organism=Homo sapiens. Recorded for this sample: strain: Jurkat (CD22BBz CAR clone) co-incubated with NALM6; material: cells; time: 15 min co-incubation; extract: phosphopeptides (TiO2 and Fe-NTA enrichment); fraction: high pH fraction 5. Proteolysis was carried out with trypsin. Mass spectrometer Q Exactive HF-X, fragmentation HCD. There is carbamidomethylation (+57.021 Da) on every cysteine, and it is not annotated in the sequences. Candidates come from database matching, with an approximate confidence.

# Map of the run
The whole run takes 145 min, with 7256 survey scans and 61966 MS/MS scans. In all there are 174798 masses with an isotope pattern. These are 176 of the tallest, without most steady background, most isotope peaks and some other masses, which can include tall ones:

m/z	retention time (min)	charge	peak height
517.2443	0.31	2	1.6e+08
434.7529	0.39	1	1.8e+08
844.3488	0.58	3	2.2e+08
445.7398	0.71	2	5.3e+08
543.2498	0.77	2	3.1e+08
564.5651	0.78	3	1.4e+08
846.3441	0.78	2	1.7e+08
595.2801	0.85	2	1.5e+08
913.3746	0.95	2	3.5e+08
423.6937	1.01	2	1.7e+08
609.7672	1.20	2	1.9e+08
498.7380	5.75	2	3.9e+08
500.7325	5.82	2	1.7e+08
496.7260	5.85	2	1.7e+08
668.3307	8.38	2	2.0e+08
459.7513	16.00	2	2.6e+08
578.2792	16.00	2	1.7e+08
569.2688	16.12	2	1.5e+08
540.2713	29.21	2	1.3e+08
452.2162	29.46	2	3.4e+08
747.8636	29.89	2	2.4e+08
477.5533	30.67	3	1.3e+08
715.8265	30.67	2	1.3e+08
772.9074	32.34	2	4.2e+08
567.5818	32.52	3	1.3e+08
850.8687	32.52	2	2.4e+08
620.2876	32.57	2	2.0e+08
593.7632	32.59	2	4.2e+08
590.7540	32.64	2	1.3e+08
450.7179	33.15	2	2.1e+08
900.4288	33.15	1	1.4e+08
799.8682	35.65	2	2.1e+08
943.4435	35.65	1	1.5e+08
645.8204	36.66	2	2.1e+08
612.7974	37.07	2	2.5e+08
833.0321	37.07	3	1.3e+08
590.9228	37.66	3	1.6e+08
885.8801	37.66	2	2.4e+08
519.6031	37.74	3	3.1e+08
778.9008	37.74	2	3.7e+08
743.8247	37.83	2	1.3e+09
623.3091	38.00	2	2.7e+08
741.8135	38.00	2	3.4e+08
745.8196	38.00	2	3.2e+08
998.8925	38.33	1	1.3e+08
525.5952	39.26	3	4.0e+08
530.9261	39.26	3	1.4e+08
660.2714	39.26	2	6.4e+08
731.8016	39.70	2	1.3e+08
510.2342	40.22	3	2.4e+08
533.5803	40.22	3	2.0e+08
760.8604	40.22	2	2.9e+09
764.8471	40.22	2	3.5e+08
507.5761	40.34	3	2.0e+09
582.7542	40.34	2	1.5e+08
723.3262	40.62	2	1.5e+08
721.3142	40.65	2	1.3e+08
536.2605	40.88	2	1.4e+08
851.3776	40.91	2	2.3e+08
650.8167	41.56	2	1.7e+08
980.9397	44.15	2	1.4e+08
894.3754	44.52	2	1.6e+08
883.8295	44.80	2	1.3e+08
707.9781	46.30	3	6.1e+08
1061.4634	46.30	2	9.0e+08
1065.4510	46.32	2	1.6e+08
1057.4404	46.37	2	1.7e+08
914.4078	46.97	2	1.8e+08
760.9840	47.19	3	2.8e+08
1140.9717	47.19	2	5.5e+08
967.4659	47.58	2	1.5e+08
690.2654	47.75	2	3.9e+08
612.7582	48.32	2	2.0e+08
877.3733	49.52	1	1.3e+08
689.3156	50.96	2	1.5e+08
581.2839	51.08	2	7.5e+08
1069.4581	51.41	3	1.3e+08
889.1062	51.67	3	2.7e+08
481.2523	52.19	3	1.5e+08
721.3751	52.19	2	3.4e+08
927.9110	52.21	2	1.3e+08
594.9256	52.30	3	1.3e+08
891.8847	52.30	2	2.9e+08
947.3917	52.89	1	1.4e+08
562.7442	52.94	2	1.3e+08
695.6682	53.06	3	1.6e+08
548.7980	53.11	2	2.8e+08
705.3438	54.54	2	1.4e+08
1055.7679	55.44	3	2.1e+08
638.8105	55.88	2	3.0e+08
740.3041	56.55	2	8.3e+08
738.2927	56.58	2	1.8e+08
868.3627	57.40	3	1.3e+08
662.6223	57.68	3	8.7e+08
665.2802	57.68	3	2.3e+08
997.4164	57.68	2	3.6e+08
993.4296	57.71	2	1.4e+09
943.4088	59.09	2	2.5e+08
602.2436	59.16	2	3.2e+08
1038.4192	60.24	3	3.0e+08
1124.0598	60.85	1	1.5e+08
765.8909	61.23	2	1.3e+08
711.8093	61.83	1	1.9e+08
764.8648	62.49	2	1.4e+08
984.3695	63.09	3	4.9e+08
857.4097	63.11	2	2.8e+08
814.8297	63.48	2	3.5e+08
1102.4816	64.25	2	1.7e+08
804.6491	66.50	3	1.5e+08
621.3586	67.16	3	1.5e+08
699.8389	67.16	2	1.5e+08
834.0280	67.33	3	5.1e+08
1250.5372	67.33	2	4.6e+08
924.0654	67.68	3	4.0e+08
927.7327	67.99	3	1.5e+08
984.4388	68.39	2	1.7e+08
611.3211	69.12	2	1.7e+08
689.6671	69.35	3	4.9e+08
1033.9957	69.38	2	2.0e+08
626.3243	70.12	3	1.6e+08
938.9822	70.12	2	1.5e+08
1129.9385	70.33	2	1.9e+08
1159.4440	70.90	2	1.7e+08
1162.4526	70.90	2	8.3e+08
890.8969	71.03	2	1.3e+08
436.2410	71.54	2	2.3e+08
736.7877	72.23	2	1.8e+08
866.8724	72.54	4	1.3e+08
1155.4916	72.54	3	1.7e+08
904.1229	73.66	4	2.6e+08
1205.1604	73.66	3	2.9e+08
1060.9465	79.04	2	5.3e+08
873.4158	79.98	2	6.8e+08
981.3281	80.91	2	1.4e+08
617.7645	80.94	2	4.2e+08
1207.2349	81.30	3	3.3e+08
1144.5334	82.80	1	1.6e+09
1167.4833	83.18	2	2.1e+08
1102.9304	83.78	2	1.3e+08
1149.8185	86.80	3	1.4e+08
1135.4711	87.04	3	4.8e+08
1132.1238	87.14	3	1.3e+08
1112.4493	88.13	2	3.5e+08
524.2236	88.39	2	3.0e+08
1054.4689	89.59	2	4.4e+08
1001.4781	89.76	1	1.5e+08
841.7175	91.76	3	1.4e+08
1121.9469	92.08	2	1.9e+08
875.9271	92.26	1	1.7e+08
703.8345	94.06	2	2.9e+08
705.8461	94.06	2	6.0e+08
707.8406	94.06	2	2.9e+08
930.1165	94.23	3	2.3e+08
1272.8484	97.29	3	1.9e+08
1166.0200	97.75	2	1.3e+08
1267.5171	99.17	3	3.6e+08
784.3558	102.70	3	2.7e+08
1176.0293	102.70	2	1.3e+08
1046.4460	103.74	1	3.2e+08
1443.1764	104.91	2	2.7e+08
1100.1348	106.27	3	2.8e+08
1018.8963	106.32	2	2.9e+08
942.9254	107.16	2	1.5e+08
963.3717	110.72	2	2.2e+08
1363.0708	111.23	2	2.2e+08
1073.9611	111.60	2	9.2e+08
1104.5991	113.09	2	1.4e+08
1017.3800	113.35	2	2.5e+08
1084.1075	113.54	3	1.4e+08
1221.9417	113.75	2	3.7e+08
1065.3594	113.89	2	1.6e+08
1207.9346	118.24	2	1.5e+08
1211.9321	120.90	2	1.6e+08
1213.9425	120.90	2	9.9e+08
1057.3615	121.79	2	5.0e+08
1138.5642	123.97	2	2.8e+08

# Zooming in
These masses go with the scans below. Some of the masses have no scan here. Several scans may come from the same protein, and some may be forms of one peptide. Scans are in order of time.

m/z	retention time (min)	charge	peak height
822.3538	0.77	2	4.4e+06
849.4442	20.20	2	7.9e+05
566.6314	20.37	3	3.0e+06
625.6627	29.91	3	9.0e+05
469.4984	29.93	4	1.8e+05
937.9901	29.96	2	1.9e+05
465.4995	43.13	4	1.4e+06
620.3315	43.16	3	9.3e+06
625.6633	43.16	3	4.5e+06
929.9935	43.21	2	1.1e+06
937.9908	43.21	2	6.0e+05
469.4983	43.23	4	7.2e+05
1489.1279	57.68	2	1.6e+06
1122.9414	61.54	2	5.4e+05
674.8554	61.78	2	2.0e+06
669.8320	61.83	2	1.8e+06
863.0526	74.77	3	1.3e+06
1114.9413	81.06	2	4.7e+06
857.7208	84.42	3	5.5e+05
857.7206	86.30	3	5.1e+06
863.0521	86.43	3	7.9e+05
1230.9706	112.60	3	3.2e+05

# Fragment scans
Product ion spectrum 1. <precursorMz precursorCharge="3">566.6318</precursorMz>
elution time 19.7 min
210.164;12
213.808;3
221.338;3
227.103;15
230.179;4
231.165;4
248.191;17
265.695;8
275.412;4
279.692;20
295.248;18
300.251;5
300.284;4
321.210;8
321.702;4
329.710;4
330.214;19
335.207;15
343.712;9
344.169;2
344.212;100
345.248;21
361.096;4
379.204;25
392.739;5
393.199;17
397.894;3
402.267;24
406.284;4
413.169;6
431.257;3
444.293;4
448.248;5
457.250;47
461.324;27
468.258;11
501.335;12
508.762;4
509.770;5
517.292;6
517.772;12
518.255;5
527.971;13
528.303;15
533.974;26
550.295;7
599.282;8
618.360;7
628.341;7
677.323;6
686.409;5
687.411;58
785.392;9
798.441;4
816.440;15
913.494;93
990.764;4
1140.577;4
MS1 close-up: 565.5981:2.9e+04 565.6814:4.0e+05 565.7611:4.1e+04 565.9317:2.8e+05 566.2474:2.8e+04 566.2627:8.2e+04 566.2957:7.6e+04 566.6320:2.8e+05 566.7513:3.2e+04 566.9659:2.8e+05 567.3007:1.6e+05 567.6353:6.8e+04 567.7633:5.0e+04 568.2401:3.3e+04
Identified fragments: 227.103: internal PE, 230.179: y(2)-H2O, 231.165: y(2)-NH3, 248.191: y(2), 279.692: b(5)-H3PO4++, 295.248: b(2), 344.212: b(6)-H3PO4++, 345.248: y(3), 392.739: b(7)-H3PO4++, 393.199: b(6)++, 402.267: y(4), 413.169: internal EPEG, 448.248: y(9)-H2O++, 457.250: y(9)++, 461.324: b(4)-H3PO4, 501.335: y(5), 533.974: prec-H3PO4+++, 550.295: b(10)-H3PO4++, 599.282: b(10)++, 628.341: b(12)-H3PO4++, 677.323: b(12)++, 785.392: b(6), 798.441: y(8)-H2O, 816.440: y(8), 913.494: y(9)
Interpretation: R(+6)K(+4)PS(ph)PEPEGEVGPPK(+4)
Chance of being right: 0.99
Protein: Interferon regulatory factor 2-binding protein 2 (IRF2BP2, Q7Z5L9)

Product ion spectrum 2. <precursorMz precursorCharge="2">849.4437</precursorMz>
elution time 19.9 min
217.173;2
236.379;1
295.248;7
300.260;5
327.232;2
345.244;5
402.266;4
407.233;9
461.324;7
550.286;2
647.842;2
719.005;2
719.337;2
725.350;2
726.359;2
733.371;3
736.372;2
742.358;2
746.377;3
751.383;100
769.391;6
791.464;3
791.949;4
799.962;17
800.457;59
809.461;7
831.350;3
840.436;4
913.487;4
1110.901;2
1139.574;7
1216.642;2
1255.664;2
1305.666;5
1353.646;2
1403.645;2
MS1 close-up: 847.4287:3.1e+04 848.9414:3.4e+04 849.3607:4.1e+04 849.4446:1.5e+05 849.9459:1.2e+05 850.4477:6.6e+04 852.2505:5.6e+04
The same neutral mass as scan 1, at another charge and at about the same time. Recurring here: that scan's b(2), y(3), y(4) and y(9).
Identified fragments: 295.248: b(2), 327.232: y(3)-H2O, 345.244: y(3), 402.266: y(4), 461.324: b(4)-H3PO4, 550.286: b(10)-H3PO4++, 800.457: prec-H3PO4++, 840.436: prec-H2O++, 913.487: y(9), 1139.574: y(11), 1255.664: b(12)-H3PO4, 1305.666: y(13)-H3PO4, 1353.646: b(12), 1403.645: y(13)
Interpretation: R(+6)K(+4)PS(ph)PEPEGEVGPPK(+4)
Chance of being right: 0.90
Protein: Interferon regulatory factor 2-binding protein 2 (IRF2BP2, Q7Z5L9)

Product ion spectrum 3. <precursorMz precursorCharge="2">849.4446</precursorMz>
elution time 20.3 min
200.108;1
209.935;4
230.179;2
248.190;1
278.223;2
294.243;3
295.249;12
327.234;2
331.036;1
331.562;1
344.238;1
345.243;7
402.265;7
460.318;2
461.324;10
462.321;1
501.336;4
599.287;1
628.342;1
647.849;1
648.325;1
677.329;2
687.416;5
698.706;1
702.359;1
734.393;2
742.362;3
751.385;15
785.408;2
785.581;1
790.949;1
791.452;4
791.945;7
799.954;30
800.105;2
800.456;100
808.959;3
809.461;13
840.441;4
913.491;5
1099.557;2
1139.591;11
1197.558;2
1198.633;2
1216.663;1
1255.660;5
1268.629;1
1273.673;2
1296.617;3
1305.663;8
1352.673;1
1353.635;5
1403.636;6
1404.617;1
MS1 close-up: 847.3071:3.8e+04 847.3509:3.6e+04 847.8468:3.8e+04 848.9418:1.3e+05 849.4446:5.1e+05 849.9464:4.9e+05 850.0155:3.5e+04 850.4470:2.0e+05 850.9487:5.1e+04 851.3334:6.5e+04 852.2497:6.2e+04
Same neutral mass as scan 1, in a different charge state. Shared peaks include that scan's b(6), b(10)++, b(12)++, y(2), y(3), y(4), y(5) and y(9).
Identified fragments: 230.179: y(2)-H2O, 248.190: y(2), 278.223: b(2)-NH3, 295.249: b(2), 327.234: y(3)-H2O, 345.243: y(3), 402.265: y(4), 461.324: b(4)-H3PO4, 501.336: y(5), 599.287: b(10)++, 628.342: b(12)-H3PO4++, 677.329: b(12)++, 687.416: b(6)-H3PO4, 785.408: b(6), 800.456: prec-H3PO4++, 840.441: prec-H2O++, 913.491: y(9), 1099.557: b(10)-H3PO4, 1139.591: y(11), 1197.558: b(10), 1198.633: b(11)-H3PO4, 1255.660: b(12)-H3PO4, 1268.629: a(11), 1296.617: b(11), 1305.663: y(13)-H3PO4, 1353.635: b(12), 1403.636: y(13)
Interpretation: R(+6)K(+4)PS(ph)PEPEGEVGPPK(+4)
Chance of being right: 0.98
Protein: Interferon regulatory factor 2-binding protein 2 (IRF2BP2, Q7Z5L9)

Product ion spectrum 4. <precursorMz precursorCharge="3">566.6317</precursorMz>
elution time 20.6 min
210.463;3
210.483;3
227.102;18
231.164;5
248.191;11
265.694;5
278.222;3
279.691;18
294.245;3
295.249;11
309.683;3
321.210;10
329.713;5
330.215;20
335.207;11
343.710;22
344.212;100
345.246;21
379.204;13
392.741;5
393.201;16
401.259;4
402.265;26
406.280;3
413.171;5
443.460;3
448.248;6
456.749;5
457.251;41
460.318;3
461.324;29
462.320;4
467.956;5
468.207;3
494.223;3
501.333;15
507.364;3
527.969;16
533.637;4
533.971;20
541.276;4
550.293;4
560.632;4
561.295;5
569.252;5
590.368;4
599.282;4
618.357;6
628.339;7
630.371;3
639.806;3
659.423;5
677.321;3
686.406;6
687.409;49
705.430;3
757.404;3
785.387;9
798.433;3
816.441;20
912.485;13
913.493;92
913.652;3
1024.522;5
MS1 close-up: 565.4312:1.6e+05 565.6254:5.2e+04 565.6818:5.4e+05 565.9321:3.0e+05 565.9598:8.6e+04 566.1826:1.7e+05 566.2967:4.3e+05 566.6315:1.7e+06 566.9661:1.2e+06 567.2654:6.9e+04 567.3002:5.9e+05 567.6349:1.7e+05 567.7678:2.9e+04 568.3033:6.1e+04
The same precursor as scan 1. Recurring here: scan 1's b(12)++, y(2), y(3), y(4), y(5), y(8), y(9) and y(9)++.
Identified fragments: 227.102: internal PE, 231.164: y(2)-NH3, 248.191: y(2), 278.222: b(2)-NH3, 279.691: b(5)-H3PO4++, 295.249: b(2), 344.212: b(6)-H3PO4++, 345.246: y(3), 392.741: b(7)-H3PO4++, 393.201: b(6)++, 402.265: y(4), 448.248: y(9)-H2O++, 457.251: y(9)++, 461.324: b(4)-H3PO4, 501.333: y(5), 533.971: prec-H3PO4+++, 550.293: b(10)-H3PO4++, 560.632: prec-H2O+++, 561.295: y(11)-H2O++, 599.282: b(10)++, 628.339: b(12)-H3PO4++, 630.371: y(6), 639.806: b(11)-H2O++, 677.321: b(12)++, 757.404: a(6), 785.387: b(6), 798.433: y(8)-H2O, 816.441: y(8), 913.493: y(9), 1024.522: y(10)-H2O
Interpretation: R(+6)K(+4)PS(ph)PEPEGEVGPPK(+4)
Chance of being right: 0.99
Protein: Interferon regulatory factor 2-binding protein 2 (IRF2BP2, Q7Z5L9)

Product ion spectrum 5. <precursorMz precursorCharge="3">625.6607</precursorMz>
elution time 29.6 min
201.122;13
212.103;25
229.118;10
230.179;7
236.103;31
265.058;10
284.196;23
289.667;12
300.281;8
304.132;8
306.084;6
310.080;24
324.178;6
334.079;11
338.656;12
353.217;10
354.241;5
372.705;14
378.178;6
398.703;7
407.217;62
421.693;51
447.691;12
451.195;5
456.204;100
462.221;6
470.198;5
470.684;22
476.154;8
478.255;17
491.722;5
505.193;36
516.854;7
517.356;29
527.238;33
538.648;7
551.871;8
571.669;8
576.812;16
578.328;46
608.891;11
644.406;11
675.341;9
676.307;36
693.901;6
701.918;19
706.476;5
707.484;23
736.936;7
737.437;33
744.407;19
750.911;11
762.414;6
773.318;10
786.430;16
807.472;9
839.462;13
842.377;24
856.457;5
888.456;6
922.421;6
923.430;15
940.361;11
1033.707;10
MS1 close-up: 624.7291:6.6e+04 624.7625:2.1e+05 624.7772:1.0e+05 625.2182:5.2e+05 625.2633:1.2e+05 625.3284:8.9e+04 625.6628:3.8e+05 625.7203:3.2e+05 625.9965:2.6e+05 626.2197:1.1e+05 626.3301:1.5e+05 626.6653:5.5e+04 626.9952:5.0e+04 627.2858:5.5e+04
Identified fragments: 304.132: b(3), 354.241: y(6)++, 517.356: y(9)++, 551.871: y(10)-H3PO4++, 608.891: y(11)-H3PO4++, 644.406: y(12)-H3PO4++, 701.918: y(13)-H3PO4++, 707.484: y(6), 737.437: y(14)-H3PO4++, 750.911: y(13)++, 786.430: y(14)++, 839.462: y(16)-H3PO4++, 856.457: y(16)-CH4SO++, 888.456: y(16)++, 1033.707: y(9)
Interpretation: VGM(ox)ADANS(ph)PPK(+4)PLSK(+4)PR(+6)
Chance of being right: 0.99
Protein: DNA (cytosine-5)-methyltransferase 1 (DNMT1, P26358)

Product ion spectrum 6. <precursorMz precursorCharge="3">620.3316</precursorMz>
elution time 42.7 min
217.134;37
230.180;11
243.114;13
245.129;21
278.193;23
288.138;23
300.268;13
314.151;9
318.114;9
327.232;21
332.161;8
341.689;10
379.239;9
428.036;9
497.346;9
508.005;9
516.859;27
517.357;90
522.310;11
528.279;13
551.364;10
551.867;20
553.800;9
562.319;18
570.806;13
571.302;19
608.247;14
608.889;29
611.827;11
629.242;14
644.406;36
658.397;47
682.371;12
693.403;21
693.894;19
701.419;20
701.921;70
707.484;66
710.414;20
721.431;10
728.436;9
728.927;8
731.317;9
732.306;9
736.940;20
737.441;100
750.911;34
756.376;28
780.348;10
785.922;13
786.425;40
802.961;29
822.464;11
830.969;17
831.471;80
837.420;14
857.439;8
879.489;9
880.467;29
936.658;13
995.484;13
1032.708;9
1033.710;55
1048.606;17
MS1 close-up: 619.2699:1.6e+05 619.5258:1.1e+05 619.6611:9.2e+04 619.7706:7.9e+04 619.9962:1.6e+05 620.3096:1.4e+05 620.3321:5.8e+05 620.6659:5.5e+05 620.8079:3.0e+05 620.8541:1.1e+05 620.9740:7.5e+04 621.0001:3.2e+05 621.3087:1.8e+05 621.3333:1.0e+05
Relative to scan 5, this peptide measures about 15.99 Da lighter. Shared peaks include scan 5's y(6), y(9), y(9)++, y(13)++ and y(14)++. Moved by the same mass, divided by the ion's charge: that scan's b(3) to 288.138, y(16)++ to 880.467.
Identified fragments: 230.180: internal PK(+4), 278.193: y(2), 288.138: b(3), 318.114: internal MAD, 327.232: internal PPK(+4), 497.346: y(4), 517.357: y(9)++, 551.867: y(10)-H3PO4++, 608.889: y(11)-H3PO4++, 644.406: y(12)-H3PO4++, 693.403: y(12)++, 701.921: y(13)-H3PO4++, 707.484: y(6), 737.441: y(14)-H3PO4++, 750.911: y(13)++, 786.425: y(14)++, 802.961: y(15)-H3PO4++, 831.471: y(16)-H3PO4++, 880.467: y(16)++, 936.658: y(8), 1033.710: y(9)
Interpretation: VGMADANS(ph)PPK(+4)PLSK(+4)PR(+6)
Chance of being right: 0.99
Protein: DNA (cytosine-5)-methyltransferase 1 (DNMT1, P26358)

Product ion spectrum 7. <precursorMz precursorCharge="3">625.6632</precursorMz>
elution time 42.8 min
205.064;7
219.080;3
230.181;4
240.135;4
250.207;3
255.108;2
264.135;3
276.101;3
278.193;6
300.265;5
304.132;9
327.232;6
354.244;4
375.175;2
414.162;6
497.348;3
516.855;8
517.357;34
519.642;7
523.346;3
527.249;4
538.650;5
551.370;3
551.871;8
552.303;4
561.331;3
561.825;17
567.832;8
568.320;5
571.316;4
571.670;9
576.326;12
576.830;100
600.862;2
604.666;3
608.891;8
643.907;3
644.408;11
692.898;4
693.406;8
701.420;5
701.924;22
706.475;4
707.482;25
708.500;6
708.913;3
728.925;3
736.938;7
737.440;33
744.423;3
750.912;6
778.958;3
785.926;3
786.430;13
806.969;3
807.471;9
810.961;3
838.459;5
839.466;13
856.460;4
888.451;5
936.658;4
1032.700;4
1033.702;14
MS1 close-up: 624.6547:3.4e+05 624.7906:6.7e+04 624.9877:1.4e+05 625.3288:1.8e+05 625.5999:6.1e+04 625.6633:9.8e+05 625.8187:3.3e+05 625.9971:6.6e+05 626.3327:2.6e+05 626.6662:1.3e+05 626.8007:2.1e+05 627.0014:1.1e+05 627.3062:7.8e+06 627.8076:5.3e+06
Same precursor as scan 5, but 13 min later. Shared peaks include scan 5's b(3), y(6), y(6)++, y(9), y(9)++, y(13)++, y(14)++ and y(16)++.
Identified fragments: 205.064: internal GM(ox), 219.080: internal M(ox)A, 230.181: internal PK(+4), 240.135: b(3)-CH4SO, 276.101: internal GM(ox)A, 278.193: y(2), 304.132: b(3), 327.232: internal PPK(+4), 354.244: y(6)++, 375.175: b(4), 497.348: y(4), 517.357: y(9)++, 551.871: y(10)-H3PO4++, 600.862: y(10)++, 608.891: y(11)-H3PO4++, 644.408: y(12)-H3PO4++, 693.406: y(12)++, 701.924: y(13)-H3PO4++, 707.482: y(6), 737.440: y(14)-H3PO4++, 750.912: y(13)++, 786.430: y(14)++, 810.961: y(15)-H3PO4++, 839.466: y(16)-H3PO4++, 856.460: y(16)-CH4SO++, 888.451: y(16)++, 936.658: y(8), 1033.702: y(9)
Interpretation: VGM(ox)ADANS(ph)PPK(+4)PLSK(+4)PR(+6)
Chance of being right: 0.99
Protein: DNA (cytosine-5)-methyltransferase 1 (DNMT1, P26358)

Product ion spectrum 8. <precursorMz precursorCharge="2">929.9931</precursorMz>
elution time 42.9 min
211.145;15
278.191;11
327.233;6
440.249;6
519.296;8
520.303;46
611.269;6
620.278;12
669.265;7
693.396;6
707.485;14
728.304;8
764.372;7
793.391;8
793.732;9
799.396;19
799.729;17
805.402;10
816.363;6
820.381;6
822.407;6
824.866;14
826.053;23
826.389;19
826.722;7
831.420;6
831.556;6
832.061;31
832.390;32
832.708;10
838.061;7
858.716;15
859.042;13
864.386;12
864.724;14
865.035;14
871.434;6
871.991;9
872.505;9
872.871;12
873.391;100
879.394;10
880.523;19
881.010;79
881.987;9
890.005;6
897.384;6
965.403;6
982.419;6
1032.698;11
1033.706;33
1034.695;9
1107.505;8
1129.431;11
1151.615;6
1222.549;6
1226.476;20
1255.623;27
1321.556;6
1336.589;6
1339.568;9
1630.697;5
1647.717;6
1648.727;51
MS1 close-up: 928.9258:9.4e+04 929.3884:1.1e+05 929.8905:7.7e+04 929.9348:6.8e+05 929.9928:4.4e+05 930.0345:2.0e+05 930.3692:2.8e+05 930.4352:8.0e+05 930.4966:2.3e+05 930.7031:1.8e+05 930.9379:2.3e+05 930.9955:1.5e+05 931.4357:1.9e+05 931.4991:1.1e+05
The same neutral mass as scan 6, in a different charge state and at about the same time. Recurring here: that scan's y(2), y(6), y(9) and y(12)++.
Identified fragments: 278.191: y(2), 693.396: y(12)++, 707.485: y(6), 728.304: b(8)-H3PO4, 831.420: b(16)-NH3++, 881.010: prec-H3PO4++, 1033.706: y(9)
Interpretation: VGMADANS(ph)PPK(+4)PLSK(+4)PR(+6)
Chance of being right: 0.70
Protein: DNA (cytosine-5)-methyltransferase 1 (DNMT1, P26358), if the peptide is right

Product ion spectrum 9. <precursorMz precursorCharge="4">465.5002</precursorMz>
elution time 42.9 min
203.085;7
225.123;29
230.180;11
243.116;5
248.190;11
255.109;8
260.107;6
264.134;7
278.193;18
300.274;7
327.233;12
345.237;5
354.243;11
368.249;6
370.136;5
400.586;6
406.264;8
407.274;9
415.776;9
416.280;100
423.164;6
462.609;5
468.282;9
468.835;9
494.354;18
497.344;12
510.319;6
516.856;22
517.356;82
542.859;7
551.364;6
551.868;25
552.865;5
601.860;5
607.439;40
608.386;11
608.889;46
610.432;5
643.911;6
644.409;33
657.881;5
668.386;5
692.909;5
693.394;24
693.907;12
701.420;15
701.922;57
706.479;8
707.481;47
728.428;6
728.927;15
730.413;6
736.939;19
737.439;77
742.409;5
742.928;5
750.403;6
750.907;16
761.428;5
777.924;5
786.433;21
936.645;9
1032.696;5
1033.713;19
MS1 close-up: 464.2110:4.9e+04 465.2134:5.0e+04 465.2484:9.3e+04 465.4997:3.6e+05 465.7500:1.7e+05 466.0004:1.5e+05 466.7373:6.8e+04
Same neutral mass as scan 6, in a different charge state and at about the same time. Recurring here: scan 6's y(4), y(6), y(8), y(9), y(9)++, y(12)++, y(13)++ and y(14)++.
Identified fragments: 203.085: internal MA, 230.180: internal PK(+4), 260.107: internal GMA, 278.193: y(2), 327.233: internal PPK(+4), 345.237: y(9)+++, 354.243: y(6)++, 468.835: y(8)++, 497.344: y(4), 517.356: y(9)++, 551.868: y(10)-H3PO4++, 608.889: y(11)-H3PO4++, 610.432: y(5), 644.409: y(12)-H3PO4++, 657.881: y(11)++, 693.394: y(12)++, 701.922: y(13)-H3PO4++, 707.481: y(6), 737.439: y(14)-H3PO4++, 742.409: b(15)-H3PO4++, 750.907: y(13)++, 777.924: y(14)-NH3++, 786.433: y(14)++, 936.645: y(8), 1033.713: y(9)
Interpretation: VGMADANS(ph)PPK(+4)PLSK(+4)PR(+6)
Chance of being right: 0.99
Protein: DNA (cytosine-5)-methyltransferase 1 (DNMT1, P26358)

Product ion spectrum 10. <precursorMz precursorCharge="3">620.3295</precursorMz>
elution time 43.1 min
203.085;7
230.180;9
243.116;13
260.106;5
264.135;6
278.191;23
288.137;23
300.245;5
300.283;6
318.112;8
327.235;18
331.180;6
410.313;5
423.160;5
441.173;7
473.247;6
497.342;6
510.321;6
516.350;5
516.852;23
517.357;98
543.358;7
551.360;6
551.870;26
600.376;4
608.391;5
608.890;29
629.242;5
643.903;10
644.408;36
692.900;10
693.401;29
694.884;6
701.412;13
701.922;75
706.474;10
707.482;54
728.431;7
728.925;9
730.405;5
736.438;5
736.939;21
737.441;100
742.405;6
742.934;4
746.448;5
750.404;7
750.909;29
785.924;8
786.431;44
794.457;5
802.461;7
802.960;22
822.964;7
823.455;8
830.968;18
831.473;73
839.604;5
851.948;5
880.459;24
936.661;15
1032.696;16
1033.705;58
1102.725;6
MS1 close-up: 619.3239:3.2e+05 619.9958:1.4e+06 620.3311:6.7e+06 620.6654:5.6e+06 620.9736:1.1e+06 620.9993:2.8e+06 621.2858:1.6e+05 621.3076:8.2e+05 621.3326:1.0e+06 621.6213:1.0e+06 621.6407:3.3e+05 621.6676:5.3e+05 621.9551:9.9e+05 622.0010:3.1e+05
Same neutral mass as scan 9, at another charge and at about the same time. Recurring here: scan 9's y(4), y(6), y(8), y(9), y(9)++, y(12)++, y(13)++ and y(14)++.
Identified fragments: 203.085: internal MA, 230.180: internal PK(+4), 260.106: internal GMA, 278.191: y(2), 288.137: b(3), 318.112: internal MAD, 327.235: internal PPK(+4), 410.313: y(3), 497.342: y(4), 517.357: y(9)++, 551.870: y(10)-H3PO4++, 608.890: y(11)-H3PO4++, 644.408: y(12)-H3PO4++, 693.401: y(12)++, 701.922: y(13)-H3PO4++, 707.482: y(6), 737.441: y(14)-H3PO4++, 742.405: b(15)-H3PO4++, 750.909: y(13)++, 786.431: y(14)++, 802.960: y(15)-H3PO4++, 831.473: y(16)-H3PO4++, 839.604: y(7), 851.948: y(15)++, 880.459: y(16)++, 936.661: y(8), 1033.705: y(9), 1102.725: y(10)-H3PO4
Interpretation: VGMADANS(ph)PPK(+4)PLSK(+4)PR(+6)
Chance of being right: 0.99
Protein: DNA (cytosine-5)-methyltransferase 1 (DNMT1, P26358)

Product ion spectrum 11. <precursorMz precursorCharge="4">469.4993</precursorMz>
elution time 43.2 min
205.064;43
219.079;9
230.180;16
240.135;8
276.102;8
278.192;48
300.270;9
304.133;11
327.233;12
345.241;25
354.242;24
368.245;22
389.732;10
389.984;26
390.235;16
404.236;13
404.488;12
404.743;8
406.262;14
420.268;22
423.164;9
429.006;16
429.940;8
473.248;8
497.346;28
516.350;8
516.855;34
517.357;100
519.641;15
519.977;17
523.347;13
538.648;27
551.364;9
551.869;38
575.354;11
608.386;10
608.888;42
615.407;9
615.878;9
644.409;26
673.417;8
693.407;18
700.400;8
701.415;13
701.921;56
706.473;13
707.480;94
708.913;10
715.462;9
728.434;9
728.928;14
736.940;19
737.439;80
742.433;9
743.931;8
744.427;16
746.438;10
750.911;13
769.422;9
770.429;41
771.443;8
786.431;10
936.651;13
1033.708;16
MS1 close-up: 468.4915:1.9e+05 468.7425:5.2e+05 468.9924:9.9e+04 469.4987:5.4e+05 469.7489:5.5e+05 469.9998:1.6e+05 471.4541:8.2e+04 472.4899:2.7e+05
The same neutral mass as scan 7, at another charge and at about the same time. Recurring here: that scan's y(4), y(6), y(6)++, y(8), y(9), y(9)++, y(13)++ and y(14)++.
Identified fragments: 205.064: internal GM(ox), 219.079: internal M(ox)A, 230.180: internal PK(+4), 240.135: b(3)-CH4SO, 276.102: internal GM(ox)A, 278.192: y(2), 304.133: b(3), 327.233: internal PPK(+4), 345.241: y(9)+++, 354.242: y(6)++, 497.346: y(4), 517.357: y(9)++, 551.869: y(10)-H3PO4++, 608.888: y(11)-H3PO4++, 644.409: y(12)-H3PO4++, 701.921: y(13)-H3PO4++, 707.480: y(6), 737.439: y(14)-H3PO4++, 750.911: y(13)++, 786.431: y(14)++, 936.651: y(8), 1033.708: y(9)
Interpretation: VGM(ox)ADANS(ph)PPK(+4)PLSK(+4)PR(+6)
Chance of being right: 0.99
Protein: DNA (cytosine-5)-methyltransferase 1 (DNMT1, P26358)

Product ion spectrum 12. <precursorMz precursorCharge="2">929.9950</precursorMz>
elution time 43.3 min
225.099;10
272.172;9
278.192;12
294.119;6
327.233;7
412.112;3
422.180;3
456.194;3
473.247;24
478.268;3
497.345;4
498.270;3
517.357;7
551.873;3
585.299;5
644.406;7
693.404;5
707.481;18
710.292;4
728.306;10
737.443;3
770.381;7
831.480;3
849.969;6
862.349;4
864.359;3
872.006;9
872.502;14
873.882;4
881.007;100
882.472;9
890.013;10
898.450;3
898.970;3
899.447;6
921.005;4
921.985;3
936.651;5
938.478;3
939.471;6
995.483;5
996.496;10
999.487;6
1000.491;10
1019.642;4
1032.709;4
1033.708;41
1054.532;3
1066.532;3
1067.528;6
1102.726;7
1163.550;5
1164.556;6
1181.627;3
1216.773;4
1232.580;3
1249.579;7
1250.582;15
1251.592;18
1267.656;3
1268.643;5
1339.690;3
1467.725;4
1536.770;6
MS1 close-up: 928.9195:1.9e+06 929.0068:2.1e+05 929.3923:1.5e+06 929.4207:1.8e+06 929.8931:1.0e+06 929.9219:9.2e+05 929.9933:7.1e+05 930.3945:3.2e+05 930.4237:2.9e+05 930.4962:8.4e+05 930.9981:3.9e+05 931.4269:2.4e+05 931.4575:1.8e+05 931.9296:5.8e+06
The same neutral mass as scan 6, in a different charge state. Recurring here: scan 6's y(2), y(4), y(6), y(8), y(9) and y(9)++.
Identified fragments: 278.192: y(2), 327.233: internal PPK(+4), 456.194: b(5)-H2O, 497.345: y(4), 517.357: y(9)++, 551.873: y(10)-H3PO4++, 644.406: y(12)-H3PO4++, 707.481: y(6), 728.306: b(8)-H3PO4, 737.443: y(14)-H3PO4++, 831.480: y(16)-H3PO4++, 881.007: prec-H3PO4++, 936.651: y(8), 1033.708: y(9), 1054.532: b(11)-H3PO4, 1102.726: y(10)-H3PO4, 1216.773: y(11)-H3PO4
Interpretation: VGMADANS(ph)PPK(+4)PLSK(+4)PR(+6)
Chance of being right: 0.99
Protein: DNA (cytosine-5)-methyltransferase 1 (DNMT1, P26358)

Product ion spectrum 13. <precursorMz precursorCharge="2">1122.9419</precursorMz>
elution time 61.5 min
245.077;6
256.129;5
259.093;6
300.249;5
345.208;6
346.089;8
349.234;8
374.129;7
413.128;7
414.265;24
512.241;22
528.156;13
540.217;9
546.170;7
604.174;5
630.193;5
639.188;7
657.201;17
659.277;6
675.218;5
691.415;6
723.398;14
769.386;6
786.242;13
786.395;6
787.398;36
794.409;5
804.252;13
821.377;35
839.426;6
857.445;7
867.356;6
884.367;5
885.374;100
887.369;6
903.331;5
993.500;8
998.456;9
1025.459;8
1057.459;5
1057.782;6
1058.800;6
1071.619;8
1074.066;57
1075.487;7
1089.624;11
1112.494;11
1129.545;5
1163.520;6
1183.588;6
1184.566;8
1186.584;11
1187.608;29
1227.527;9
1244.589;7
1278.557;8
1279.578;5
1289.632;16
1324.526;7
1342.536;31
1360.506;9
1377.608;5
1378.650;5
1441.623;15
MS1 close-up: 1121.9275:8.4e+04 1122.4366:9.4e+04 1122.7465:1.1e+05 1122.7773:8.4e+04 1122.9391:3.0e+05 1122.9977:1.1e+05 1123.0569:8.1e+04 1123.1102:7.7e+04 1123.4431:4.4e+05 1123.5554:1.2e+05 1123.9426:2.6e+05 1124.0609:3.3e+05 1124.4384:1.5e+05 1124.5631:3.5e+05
Identified fragments: 245.077: internal DE, 259.093: internal EE, 346.089: internal DDD, 413.128: b(4)-H2O, 414.265: y(4)-H3PO4, 512.241: y(4), 528.156: b(5)-H2O, 546.170: b(5), 657.201: b(6)-H2O, 659.277: y(5), 675.218: b(6), 786.242: b(7)-H2O, 787.398: y(7)-H3PO4, 804.252: b(7), 821.377: y(7)-CH4SO, 867.356: y(7)-H2O, 885.374: y(7), 903.331: b(8), 998.456: y(8), 1112.494: y(9), 1129.545: y(10)-H3PO4, 1227.527: y(10), 1244.589: y(11)-H3PO4, 1278.557: y(11)-CH4SO, 1324.526: y(11)-H2O, 1342.536: y(11), 1360.506: b(12), 1441.623: y(12)
Interpretation: EADDDEEVDDNIPEM(ox)PS(ph)PK(+4)
Chance of being right: 0.99
Protein: DNA (cytosine-5)-methyltransferase 1 (DNMT1, P26358)

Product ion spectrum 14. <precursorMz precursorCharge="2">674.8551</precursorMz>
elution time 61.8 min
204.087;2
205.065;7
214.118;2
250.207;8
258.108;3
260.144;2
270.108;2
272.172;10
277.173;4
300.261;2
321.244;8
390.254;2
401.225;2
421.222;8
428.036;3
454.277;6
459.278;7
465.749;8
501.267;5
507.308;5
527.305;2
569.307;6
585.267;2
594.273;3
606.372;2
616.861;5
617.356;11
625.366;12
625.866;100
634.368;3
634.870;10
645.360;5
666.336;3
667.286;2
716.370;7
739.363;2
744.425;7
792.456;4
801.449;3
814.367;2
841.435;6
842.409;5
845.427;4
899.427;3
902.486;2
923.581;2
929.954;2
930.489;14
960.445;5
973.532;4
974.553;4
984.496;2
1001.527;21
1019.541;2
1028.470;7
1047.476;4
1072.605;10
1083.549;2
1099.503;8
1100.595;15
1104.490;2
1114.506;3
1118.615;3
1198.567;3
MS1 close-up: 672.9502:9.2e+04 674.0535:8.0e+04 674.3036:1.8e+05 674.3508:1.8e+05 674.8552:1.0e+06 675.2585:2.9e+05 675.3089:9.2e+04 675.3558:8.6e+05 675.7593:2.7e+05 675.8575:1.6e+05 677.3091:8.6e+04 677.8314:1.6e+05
Identified fragments: 250.207: y(2), 258.108: internal GEA, 260.144: b(2)-NH3, 277.173: b(2), 321.244: y(3), 390.254: b(3), 401.225: b(7)-H3PO4++, 459.278: b(4)-H3PO4, 465.749: b(8)-H3PO4++, 501.267: b(9)-H3PO4++, 507.308: y(5), 606.372: y(6), 625.866: prec-H3PO4++, 645.360: b(5)-H3PO4, 666.336: prec-NH3++, 744.425: b(6)-H3PO4, 792.456: y(7), 801.449: b(7)-H3PO4, 842.409: b(6), 899.427: b(7), 930.489: b(8)-H3PO4, 974.553: y(9)-H3PO4, 1001.527: b(9)-H3PO4, 1028.470: b(8), 1099.503: b(9), 1100.595: b(10)-H3PO4, 1198.567: b(10)
Interpretation: NR(+6)IS(ph)WVGEAVK(+4)
Chance of being right: 0.99
Protein: DNA (cytosine-5)-methyltransferase 1 (DNMT1, P26358)

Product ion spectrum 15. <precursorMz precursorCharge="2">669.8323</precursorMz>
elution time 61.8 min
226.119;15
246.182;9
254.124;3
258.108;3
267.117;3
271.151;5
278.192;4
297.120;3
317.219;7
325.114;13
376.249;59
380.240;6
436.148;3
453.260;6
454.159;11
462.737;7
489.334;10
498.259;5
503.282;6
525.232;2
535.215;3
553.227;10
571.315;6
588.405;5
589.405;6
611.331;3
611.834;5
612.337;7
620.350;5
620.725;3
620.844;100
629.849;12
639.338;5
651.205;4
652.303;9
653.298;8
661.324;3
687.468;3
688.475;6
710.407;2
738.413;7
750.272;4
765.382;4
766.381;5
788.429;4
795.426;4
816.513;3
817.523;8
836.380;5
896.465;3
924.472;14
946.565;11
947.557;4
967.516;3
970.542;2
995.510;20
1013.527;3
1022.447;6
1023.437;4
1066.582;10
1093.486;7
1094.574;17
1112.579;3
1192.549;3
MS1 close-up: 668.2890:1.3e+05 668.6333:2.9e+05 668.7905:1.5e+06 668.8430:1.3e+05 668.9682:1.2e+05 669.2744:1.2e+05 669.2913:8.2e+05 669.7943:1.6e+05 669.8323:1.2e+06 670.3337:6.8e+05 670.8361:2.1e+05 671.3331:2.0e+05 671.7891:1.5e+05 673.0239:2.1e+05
Identified fragments: 246.182: y(2), 254.124: b(2)-NH3, 258.108: internal GEA, 271.151: b(2), 317.219: y(3), 453.260: b(4)-H3PO4, 462.737: b(8)-H3PO4++, 498.259: b(9)-H3PO4++, 503.282: y(5), 620.844: prec-H3PO4++, 639.338: b(5)-H3PO4, 661.324: prec-NH3++, 738.413: b(6)-H3PO4, 788.429: y(7), 795.426: b(7)-H3PO4, 836.380: b(6), 924.472: b(8)-H3PO4, 970.542: y(9)-H3PO4, 995.510: b(9)-H3PO4, 1022.447: b(8), 1093.486: b(9), 1094.574: b(10)-H3PO4, 1192.549: b(10)
Interpretation: NRIS(ph)WVGEAVK
Chance of being right: 0.99
Protein: DNA (cytosine-5)-methyltransferase 1 (DNMT1, P26358)

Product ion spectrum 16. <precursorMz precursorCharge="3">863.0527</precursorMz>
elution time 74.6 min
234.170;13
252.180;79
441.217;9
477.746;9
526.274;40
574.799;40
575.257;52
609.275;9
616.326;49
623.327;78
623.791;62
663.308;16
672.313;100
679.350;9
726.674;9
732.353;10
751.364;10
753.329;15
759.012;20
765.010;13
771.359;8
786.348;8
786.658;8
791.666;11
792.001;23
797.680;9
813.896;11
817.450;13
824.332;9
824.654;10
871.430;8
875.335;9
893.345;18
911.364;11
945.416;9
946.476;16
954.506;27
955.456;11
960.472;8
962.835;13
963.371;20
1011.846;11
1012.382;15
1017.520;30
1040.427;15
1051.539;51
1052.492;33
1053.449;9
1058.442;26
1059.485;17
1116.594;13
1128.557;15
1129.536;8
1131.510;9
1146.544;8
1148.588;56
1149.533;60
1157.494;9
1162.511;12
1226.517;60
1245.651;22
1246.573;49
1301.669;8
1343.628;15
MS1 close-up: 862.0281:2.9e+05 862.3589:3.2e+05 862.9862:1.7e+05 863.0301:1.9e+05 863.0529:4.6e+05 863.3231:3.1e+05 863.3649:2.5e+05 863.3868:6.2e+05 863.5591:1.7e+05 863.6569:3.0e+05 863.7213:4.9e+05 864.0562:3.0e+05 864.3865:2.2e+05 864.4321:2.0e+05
Identified fragments: 441.217: b(4)-H3PO4, 477.746: y(9)-H3PO4++, 526.274: y(10)-H3PO4++, 574.799: y(11)-H3PO4++, 575.257: y(10)++, 616.326: y(5), 623.327: y(12)-H3PO4++, 623.791: y(11)++, 663.308: y(12)-H2O++, 672.313: y(12)++, 824.332: b(7), 893.345: b(8)-H2O, 911.364: b(8), 954.506: y(9)-H3PO4, 960.472: b(9)-H3PO4, 1040.427: b(9)-H2O, 1051.539: y(10)-H3PO4, 1058.442: b(9), 1131.510: y(10)-H2O, 1146.544: b(11)-H3PO4, 1148.588: y(11)-H3PO4, 1149.533: y(10), 1157.494: b(10), 1226.517: b(11)-H2O, 1245.651: y(12)-H3PO4, 1246.573: y(11), 1343.628: y(12)
Interpretation: IPM(ox)T(ph)PTSSFVSPPPPTAS(ph)PHSNR(+6)
Chance of being right: 0.50
Lower-ranked matches: IPM(ox)TPTS(ph)SFVSPPPPTAS(ph)PHSNR(+6) 0.15; IPM(ox)TPT(ph)SSFVSPPPPTAS(ph)PHSNR(+6) 0.10; IPM(ox)T(ph)PTSSFVSPPPPT(ph)ASPHSNR(+6) 0.05
Protein: Interferon regulatory factor 2-binding protein 2 (IRF2BP2, Q7Z5L9), if the peptide is right

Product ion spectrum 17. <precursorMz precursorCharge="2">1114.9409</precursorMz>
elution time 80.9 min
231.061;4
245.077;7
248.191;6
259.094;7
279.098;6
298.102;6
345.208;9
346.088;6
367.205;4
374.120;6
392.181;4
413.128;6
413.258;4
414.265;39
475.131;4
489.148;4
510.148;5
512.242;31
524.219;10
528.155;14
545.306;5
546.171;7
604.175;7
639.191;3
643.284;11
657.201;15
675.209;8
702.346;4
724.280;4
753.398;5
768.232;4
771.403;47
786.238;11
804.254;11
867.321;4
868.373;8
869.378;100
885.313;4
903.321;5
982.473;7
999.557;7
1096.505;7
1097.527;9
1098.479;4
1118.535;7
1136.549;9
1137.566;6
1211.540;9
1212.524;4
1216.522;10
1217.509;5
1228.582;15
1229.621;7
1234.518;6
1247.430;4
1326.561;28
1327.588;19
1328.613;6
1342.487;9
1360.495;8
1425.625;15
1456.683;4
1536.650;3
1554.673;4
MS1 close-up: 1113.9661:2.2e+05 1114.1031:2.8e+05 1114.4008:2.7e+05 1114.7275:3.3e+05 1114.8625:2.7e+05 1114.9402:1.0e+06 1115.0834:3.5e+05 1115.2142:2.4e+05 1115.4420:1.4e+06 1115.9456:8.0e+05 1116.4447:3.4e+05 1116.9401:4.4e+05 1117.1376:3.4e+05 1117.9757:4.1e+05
Relative to scan 13, the neutral mass is about 16.00 Da lighter. Shared peaks include scan 13's b(5), b(6), b(7), b(8), b(12) and y(4). Shifted by that mass: that scan's y(5) to 643.284, y(7) to 869.378, y(8) to 982.473, y(9) to 1096.505, y(10) to 1211.540.
Identified fragments: 231.061: internal DD, 245.077: internal DE, 248.191: y(2), 259.094: internal EE, 298.102: b(3)-H2O, 346.088: internal DDD, 374.120: internal DEE, 413.128: b(4)-H2O, 414.265: y(4)-H3PO4, 475.131: internal DDDE, 489.148: internal DDEE, 512.242: y(4), 528.155: b(5)-H2O, 545.306: y(5)-H3PO4, 546.171: b(5), 643.284: y(5), 657.201: b(6)-H2O, 675.209: b(6), 771.403: y(7)-H3PO4, 786.238: b(7)-H2O, 804.254: b(7), 869.378: y(7), 885.313: b(8)-H2O, 903.321: b(8), 982.473: y(8), 1096.505: y(9), 1211.540: y(10), 1228.582: y(11)-H3PO4, 1247.430: b(11), 1326.561: y(11), 1342.487: b(12)-H2O, 1360.495: b(12), 1425.625: y(12), 1456.683: y(13)-H3PO4, 1536.650: y(13)-H2O, 1554.673: y(13)
Interpretation: EADDDEEVDDNIPEMPS(ph)PK(+4)
Chance of being right: 0.99
Protein: DNA (cytosine-5)-methyltransferase 1 (DNMT1, P26358)

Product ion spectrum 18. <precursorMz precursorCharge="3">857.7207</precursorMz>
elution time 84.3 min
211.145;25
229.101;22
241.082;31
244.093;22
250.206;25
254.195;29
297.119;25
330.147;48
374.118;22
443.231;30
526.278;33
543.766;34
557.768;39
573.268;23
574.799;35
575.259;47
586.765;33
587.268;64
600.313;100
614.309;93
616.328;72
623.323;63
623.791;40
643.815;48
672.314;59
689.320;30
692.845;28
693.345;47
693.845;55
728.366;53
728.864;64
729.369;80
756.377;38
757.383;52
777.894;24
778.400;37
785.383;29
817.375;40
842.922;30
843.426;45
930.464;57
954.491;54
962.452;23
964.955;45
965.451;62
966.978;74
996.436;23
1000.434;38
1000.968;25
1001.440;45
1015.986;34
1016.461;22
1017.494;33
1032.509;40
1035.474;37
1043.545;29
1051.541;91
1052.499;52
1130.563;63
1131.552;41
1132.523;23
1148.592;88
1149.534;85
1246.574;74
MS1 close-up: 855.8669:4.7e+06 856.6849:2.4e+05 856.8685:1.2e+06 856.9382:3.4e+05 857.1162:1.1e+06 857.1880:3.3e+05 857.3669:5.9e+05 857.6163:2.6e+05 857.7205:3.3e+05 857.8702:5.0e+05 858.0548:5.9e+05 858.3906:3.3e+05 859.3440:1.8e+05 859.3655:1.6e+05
Identified fragments: 211.145: b(2), 330.147: internal PMT, 443.231: b(4), 526.278: y(10)-H3PO4++, 574.799: y(11)-H3PO4++, 575.259: y(10)++, 616.328: y(5), 623.323: b(6)-H2O, 623.791: y(11)++, 672.314: y(12)++, 728.366: b(7), 756.377: y(7)-H3PO4, 954.491: y(9)-H3PO4, 962.452: b(9), 1015.986: y(19)-H3PO4++, 1051.541: y(10)-H3PO4, 1130.563: b(11)-H3PO4, 1148.592: y(11)-H3PO4, 1149.534: y(10), 1246.574: y(11)
Interpretation: IPMTPTSSFVS(ph)PPPPTAS(ph)PHSNR(+6)
Chance of being right: 0.60
Lower-ranked matches: IPMTPTS(ph)SFVSPPPPTAS(ph)PHSNR(+6) 0.15; IPMTPTSS(ph)FVSPPPPTAS(ph)PHSNR(+6) 0.10
Protein: Interferon regulatory factor 2-binding protein 2 (IRF2BP2, Q7Z5L9)

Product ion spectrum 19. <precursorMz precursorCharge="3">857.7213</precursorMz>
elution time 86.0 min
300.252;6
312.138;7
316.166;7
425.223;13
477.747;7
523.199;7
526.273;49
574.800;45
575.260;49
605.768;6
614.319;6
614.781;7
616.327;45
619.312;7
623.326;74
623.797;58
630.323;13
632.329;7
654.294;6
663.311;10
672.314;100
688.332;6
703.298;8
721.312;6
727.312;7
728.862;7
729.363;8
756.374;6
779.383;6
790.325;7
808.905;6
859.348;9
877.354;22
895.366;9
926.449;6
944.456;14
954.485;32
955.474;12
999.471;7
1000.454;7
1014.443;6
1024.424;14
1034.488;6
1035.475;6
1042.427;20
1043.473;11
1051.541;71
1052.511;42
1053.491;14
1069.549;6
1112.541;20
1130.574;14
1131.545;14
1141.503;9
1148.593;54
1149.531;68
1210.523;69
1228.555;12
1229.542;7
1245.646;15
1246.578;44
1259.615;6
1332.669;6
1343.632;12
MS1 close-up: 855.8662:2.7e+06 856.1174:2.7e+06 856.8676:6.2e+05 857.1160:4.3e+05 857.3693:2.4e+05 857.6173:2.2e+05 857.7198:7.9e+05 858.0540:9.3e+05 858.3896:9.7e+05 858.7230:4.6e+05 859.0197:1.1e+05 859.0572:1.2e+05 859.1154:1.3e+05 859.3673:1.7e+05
Identified fragments: 425.223: b(4)-H3PO4, 477.747: y(9)-H3PO4++, 523.199: b(4), 526.273: y(10)-H3PO4++, 574.800: y(11)-H3PO4++, 575.260: y(10)++, 614.781: y(11)-H2O++, 616.327: y(5), 619.312: internal PTSSFV, 623.326: b(6)-H3PO4, 623.797: y(11)++, 663.311: y(12)-H2O++, 672.314: y(12)++, 703.298: b(6)-H2O, 721.312: b(6), 756.374: y(7)-H3PO4, 790.325: b(7)-H2O, 877.354: b(8)-H2O, 895.366: b(8), 944.456: b(9)-H3PO4, 954.485: y(9)-H3PO4, 1014.443: a(9), 1024.424: b(9)-H2O, 1042.427: b(9), 1051.541: y(10)-H3PO4, 1130.574: b(11)-H3PO4, 1141.503: b(10), 1148.593: y(11)-H3PO4, 1149.531: y(10), 1210.523: b(11)-H2O, 1228.555: b(11), 1229.542: y(22)++, 1245.646: y(12)-H3PO4, 1246.578: y(11), 1332.669: y(13)-H3PO4, 1343.632: y(12)
Interpretation: IPMT(ph)PTSSFVSPPPPTAS(ph)PHSNR(+6)
Chance of being right: 0.50
Lower-ranked matches: IPMTPTS(ph)SFVSPPPPTAS(ph)PHSNR(+6) 0.30; IPMT(ph)PTSSFVSPPPPT(ph)ASPHSNR(+6) 0.05
Protein: Interferon regulatory factor 2-binding protein 2 (IRF2BP2, Q7Z5L9)

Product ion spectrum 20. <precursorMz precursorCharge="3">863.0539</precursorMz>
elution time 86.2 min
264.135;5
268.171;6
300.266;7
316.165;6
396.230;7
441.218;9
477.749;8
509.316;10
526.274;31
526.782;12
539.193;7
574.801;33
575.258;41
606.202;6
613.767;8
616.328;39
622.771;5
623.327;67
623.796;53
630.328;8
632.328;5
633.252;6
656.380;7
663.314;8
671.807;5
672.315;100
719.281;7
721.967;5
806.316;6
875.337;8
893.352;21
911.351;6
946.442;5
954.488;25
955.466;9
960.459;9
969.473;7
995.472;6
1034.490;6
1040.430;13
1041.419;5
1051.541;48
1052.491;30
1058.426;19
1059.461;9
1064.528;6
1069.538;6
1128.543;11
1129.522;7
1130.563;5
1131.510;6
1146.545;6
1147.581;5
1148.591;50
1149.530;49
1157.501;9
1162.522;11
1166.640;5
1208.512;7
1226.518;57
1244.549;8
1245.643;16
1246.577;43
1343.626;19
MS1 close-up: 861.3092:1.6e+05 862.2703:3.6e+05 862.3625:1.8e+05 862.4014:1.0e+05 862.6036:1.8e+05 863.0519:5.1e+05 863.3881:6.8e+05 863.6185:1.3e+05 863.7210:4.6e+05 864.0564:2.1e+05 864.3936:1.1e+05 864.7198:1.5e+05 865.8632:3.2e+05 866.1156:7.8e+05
Identified fragments: 441.218: b(4)-H3PO4, 477.749: y(9)-H3PO4++, 526.274: y(10)-H3PO4++, 539.193: b(4), 574.801: y(11)-H3PO4++, 575.258: y(10)++, 616.328: y(5), 623.327: y(12)-H3PO4++, 623.796: y(11)++, 663.314: y(12)-H2O++, 672.315: y(12)++, 719.281: b(6)-H2O, 806.316: b(7)-H2O, 893.352: b(8)-H2O, 911.351: b(8), 954.488: y(9)-H3PO4, 960.459: b(9)-H3PO4, 1040.430: b(9)-H2O, 1051.541: y(10)-H3PO4, 1058.426: b(9), 1131.510: y(10)-H2O, 1146.545: b(11)-H3PO4, 1148.591: y(11)-H3PO4, 1149.530: y(10), 1157.501: b(10), 1226.518: b(11)-H2O, 1244.549: b(11), 1245.643: y(12)-H3PO4, 1246.577: y(11), 1343.626: y(12)
Interpretation: IPM(ox)T(ph)PTSSFVSPPPPTAS(ph)PHSNR(+6)
Chance of being right: 0.65
Lower-ranked matches: IPM(ox)T(ph)PTSSFVSPPPPT(ph)ASPHSNR(+6) 0.10; IPM(ox)TPT(ph)SSFVSPPPPTAS(ph)PHSNR(+6) 0.05
Protein: Interferon regulatory factor 2-binding protein 2 (IRF2BP2, Q7Z5L9), if the peptide is right

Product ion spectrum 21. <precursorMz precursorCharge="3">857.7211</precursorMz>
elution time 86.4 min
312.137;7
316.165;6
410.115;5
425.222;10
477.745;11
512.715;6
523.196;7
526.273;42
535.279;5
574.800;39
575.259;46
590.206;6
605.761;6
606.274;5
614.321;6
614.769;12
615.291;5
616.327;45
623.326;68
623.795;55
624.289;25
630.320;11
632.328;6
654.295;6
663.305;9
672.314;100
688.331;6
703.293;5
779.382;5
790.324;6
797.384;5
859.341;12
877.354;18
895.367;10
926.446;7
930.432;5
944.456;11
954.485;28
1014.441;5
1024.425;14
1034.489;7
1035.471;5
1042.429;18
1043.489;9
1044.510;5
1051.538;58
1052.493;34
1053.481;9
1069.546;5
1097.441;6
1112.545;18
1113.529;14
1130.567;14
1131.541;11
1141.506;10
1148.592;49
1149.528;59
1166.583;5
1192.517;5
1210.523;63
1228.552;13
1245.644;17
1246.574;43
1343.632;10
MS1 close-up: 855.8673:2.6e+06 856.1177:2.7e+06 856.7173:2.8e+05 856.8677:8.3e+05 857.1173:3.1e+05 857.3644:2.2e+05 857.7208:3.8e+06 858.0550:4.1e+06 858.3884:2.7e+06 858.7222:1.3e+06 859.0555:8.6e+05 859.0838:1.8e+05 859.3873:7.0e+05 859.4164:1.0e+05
Identified fragments: 410.115: internal PMT(ph), 425.222: b(4)-H3PO4, 477.745: y(9)-H3PO4++, 523.196: b(4), 526.273: y(10)-H3PO4++, 574.800: y(11)-H3PO4++, 575.259: y(10)++, 616.327: y(5), 623.326: b(6)-H3PO4, 623.795: y(11)++, 663.305: y(12)-H2O++, 672.314: y(12)++, 703.293: b(6)-H2O, 790.324: b(7)-H2O, 797.384: b(8)-H3PO4, 877.354: b(8)-H2O, 895.367: b(8), 944.456: b(9)-H3PO4, 954.485: y(9)-H3PO4, 1014.441: a(9), 1024.425: b(9)-H2O, 1042.429: b(9), 1051.538: y(10)-H3PO4, 1130.567: b(11)-H3PO4, 1141.506: b(10), 1148.592: y(11)-H3PO4, 1149.528: y(10), 1210.523: b(11)-H2O, 1228.552: b(11), 1245.644: y(12)-H3PO4, 1246.574: y(11), 1343.632: y(12)
Interpretation: IPMT(ph)PTSSFVSPPPPTAS(ph)PHSNR(+6)
Chance of being right: 0.30
Lower-ranked matches: IPMTPTS(ph)SFVSPPPPTAS(ph)PHSNR(+6) 0.30; PIMT(ph)PTSSFVSPPPPTAS(ph)PHSNR(+6) 0.10
Protein: Interferon regulatory factor 2-binding protein 2 (IRF2BP2, Q7Z5L9), if the peptide is right

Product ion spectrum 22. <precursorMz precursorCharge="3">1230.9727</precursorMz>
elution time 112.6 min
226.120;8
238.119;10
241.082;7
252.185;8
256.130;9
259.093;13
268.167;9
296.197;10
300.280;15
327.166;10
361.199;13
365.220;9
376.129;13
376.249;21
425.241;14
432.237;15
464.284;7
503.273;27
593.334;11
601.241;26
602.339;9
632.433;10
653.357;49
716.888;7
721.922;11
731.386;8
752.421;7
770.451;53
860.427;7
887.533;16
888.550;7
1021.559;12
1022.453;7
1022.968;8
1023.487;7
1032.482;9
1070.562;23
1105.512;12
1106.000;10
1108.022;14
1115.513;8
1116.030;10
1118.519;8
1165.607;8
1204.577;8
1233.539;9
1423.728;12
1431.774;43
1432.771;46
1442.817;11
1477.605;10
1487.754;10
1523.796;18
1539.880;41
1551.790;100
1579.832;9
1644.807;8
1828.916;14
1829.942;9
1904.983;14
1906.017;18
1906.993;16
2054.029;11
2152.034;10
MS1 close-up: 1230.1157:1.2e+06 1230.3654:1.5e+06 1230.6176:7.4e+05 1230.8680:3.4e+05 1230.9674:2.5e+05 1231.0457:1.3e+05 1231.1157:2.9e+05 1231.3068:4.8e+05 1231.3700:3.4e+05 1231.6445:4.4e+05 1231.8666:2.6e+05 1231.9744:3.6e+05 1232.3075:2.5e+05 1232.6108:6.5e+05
Identified fragments: 327.166: internal PAAS, 376.129: internal PPT(ph), 425.241: y(4)-NH3, 601.241: internal PPT(ph)PQ, 653.357: y(6), 721.922: y(14)++, 752.421: y(7), 770.451: y(15)++, 1021.559: y(20)-H3PO4++, 1070.562: y(20)++, 1116.030: b(22)-H2O++, 1423.728: b(15), 1442.817: y(14), 1523.796: a(16), 1539.880: y(15), 1551.790: b(16), 1644.807: b(33)-H2O++, 1828.916: b(19)-H3PO4, 2054.029: b(21)-H3PO4, 2152.034: b(21)
Interpretation: LGSDFGSSR(+6)PAASLAQPPT(ph)PQPPPVNGILVPNGFSK(+4)
Chance of being right: 0.60
Protein: Interferon regulatory factor 2-binding protein 2 (IRF2BP2, Q7Z5L9), if the peptide is right

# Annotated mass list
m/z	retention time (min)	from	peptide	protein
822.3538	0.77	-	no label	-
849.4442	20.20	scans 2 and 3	R(+6)K(+4)PS(ph)PEPEGEVGPPK(+4)	IRF2BP2
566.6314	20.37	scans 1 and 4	R(+6)K(+4)PS(ph)PEPEGEVGPPK(+4)	IRF2BP2
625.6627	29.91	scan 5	VGM(ox)ADANS(ph)PPK(+4)PLSK(+4)PR(+6)	DNMT1
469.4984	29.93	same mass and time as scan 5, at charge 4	VGM(ox)ADANS(ph)PPK(+4)PLSK(+4)PR(+6)	DNMT1
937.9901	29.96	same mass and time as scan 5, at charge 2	VGM(ox)ADANS(ph)PPK(+4)PLSK(+4)PR(+6)	DNMT1
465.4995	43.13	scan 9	VGMADANS(ph)PPK(+4)PLSK(+4)PR(+6)	DNMT1
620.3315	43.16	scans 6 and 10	VGMADANS(ph)PPK(+4)PLSK(+4)PR(+6)	DNMT1
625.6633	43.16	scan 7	VGM(ox)ADANS(ph)PPK(+4)PLSK(+4)PR(+6)	DNMT1
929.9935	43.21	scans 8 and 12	VGMADANS(ph)PPK(+4)PLSK(+4)PR(+6)	DNMT1
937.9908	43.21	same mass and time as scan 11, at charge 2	VGM(ox)ADANS(ph)PPK(+4)PLSK(+4)PR(+6)	DNMT1
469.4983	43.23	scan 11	VGM(ox)ADANS(ph)PPK(+4)PLSK(+4)PR(+6)	DNMT1
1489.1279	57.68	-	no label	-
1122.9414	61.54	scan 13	EADDDEEVDDNIPEM(ox)PS(ph)PK(+4)	DNMT1
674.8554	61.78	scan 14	NR(+6)IS(ph)WVGEAVK(+4)	DNMT1
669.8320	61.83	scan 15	NRIS(ph)WVGEAVK	DNMT1
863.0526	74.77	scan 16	IPM(ox)T(ph)PTSSFVSPPPPTAS(ph)PHSNR(+6) (only a guess)	IRF2BP2, if the peptide is right
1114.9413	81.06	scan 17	EADDDEEVDDNIPEMPS(ph)PK(+4)	DNMT1
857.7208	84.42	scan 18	IPMTPTSSFVS(ph)PPPPTAS(ph)PHSNR(+6) (site uncertain)	IRF2BP2
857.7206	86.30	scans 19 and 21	IPMT(ph)PTSSFVSPPPPTAS(ph)PHSNR(+6) (site uncertain)	IRF2BP2
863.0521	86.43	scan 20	IPM(ox)T(ph)PTSSFVSPPPPTAS(ph)PHSNR(+6) (uncertain)	IRF2BP2, if the peptide is right
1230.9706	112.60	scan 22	LGSDFGSSR(+6)PAASLAQPPT(ph)PQPPPVNGILVPNGFSK(+4) (uncertain)	IRF2BP2, if the peptide is right

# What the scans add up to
- Scans 1, 2, 3, 4, 18 and 19: 2 peptides of Interferon regulatory factor 2-binding protein 2 (IRF2BP2, Q7Z5L9). These scans cover residues 357-371 and 389-411 of its 587 residues. Scans 16, 20, 21 and 22 may belong here too.
- Scans 5, 6, 7, 9, 10, 11, 12, 13, 14, 15 and 17: 3 peptides of DNA (cytosine-5)-methyltransferase 1 (DNMT1, P26358). These scans cover residues 120-136, 698-716 and 729-739 of its 1616 residues. Scan 8 may belong here too.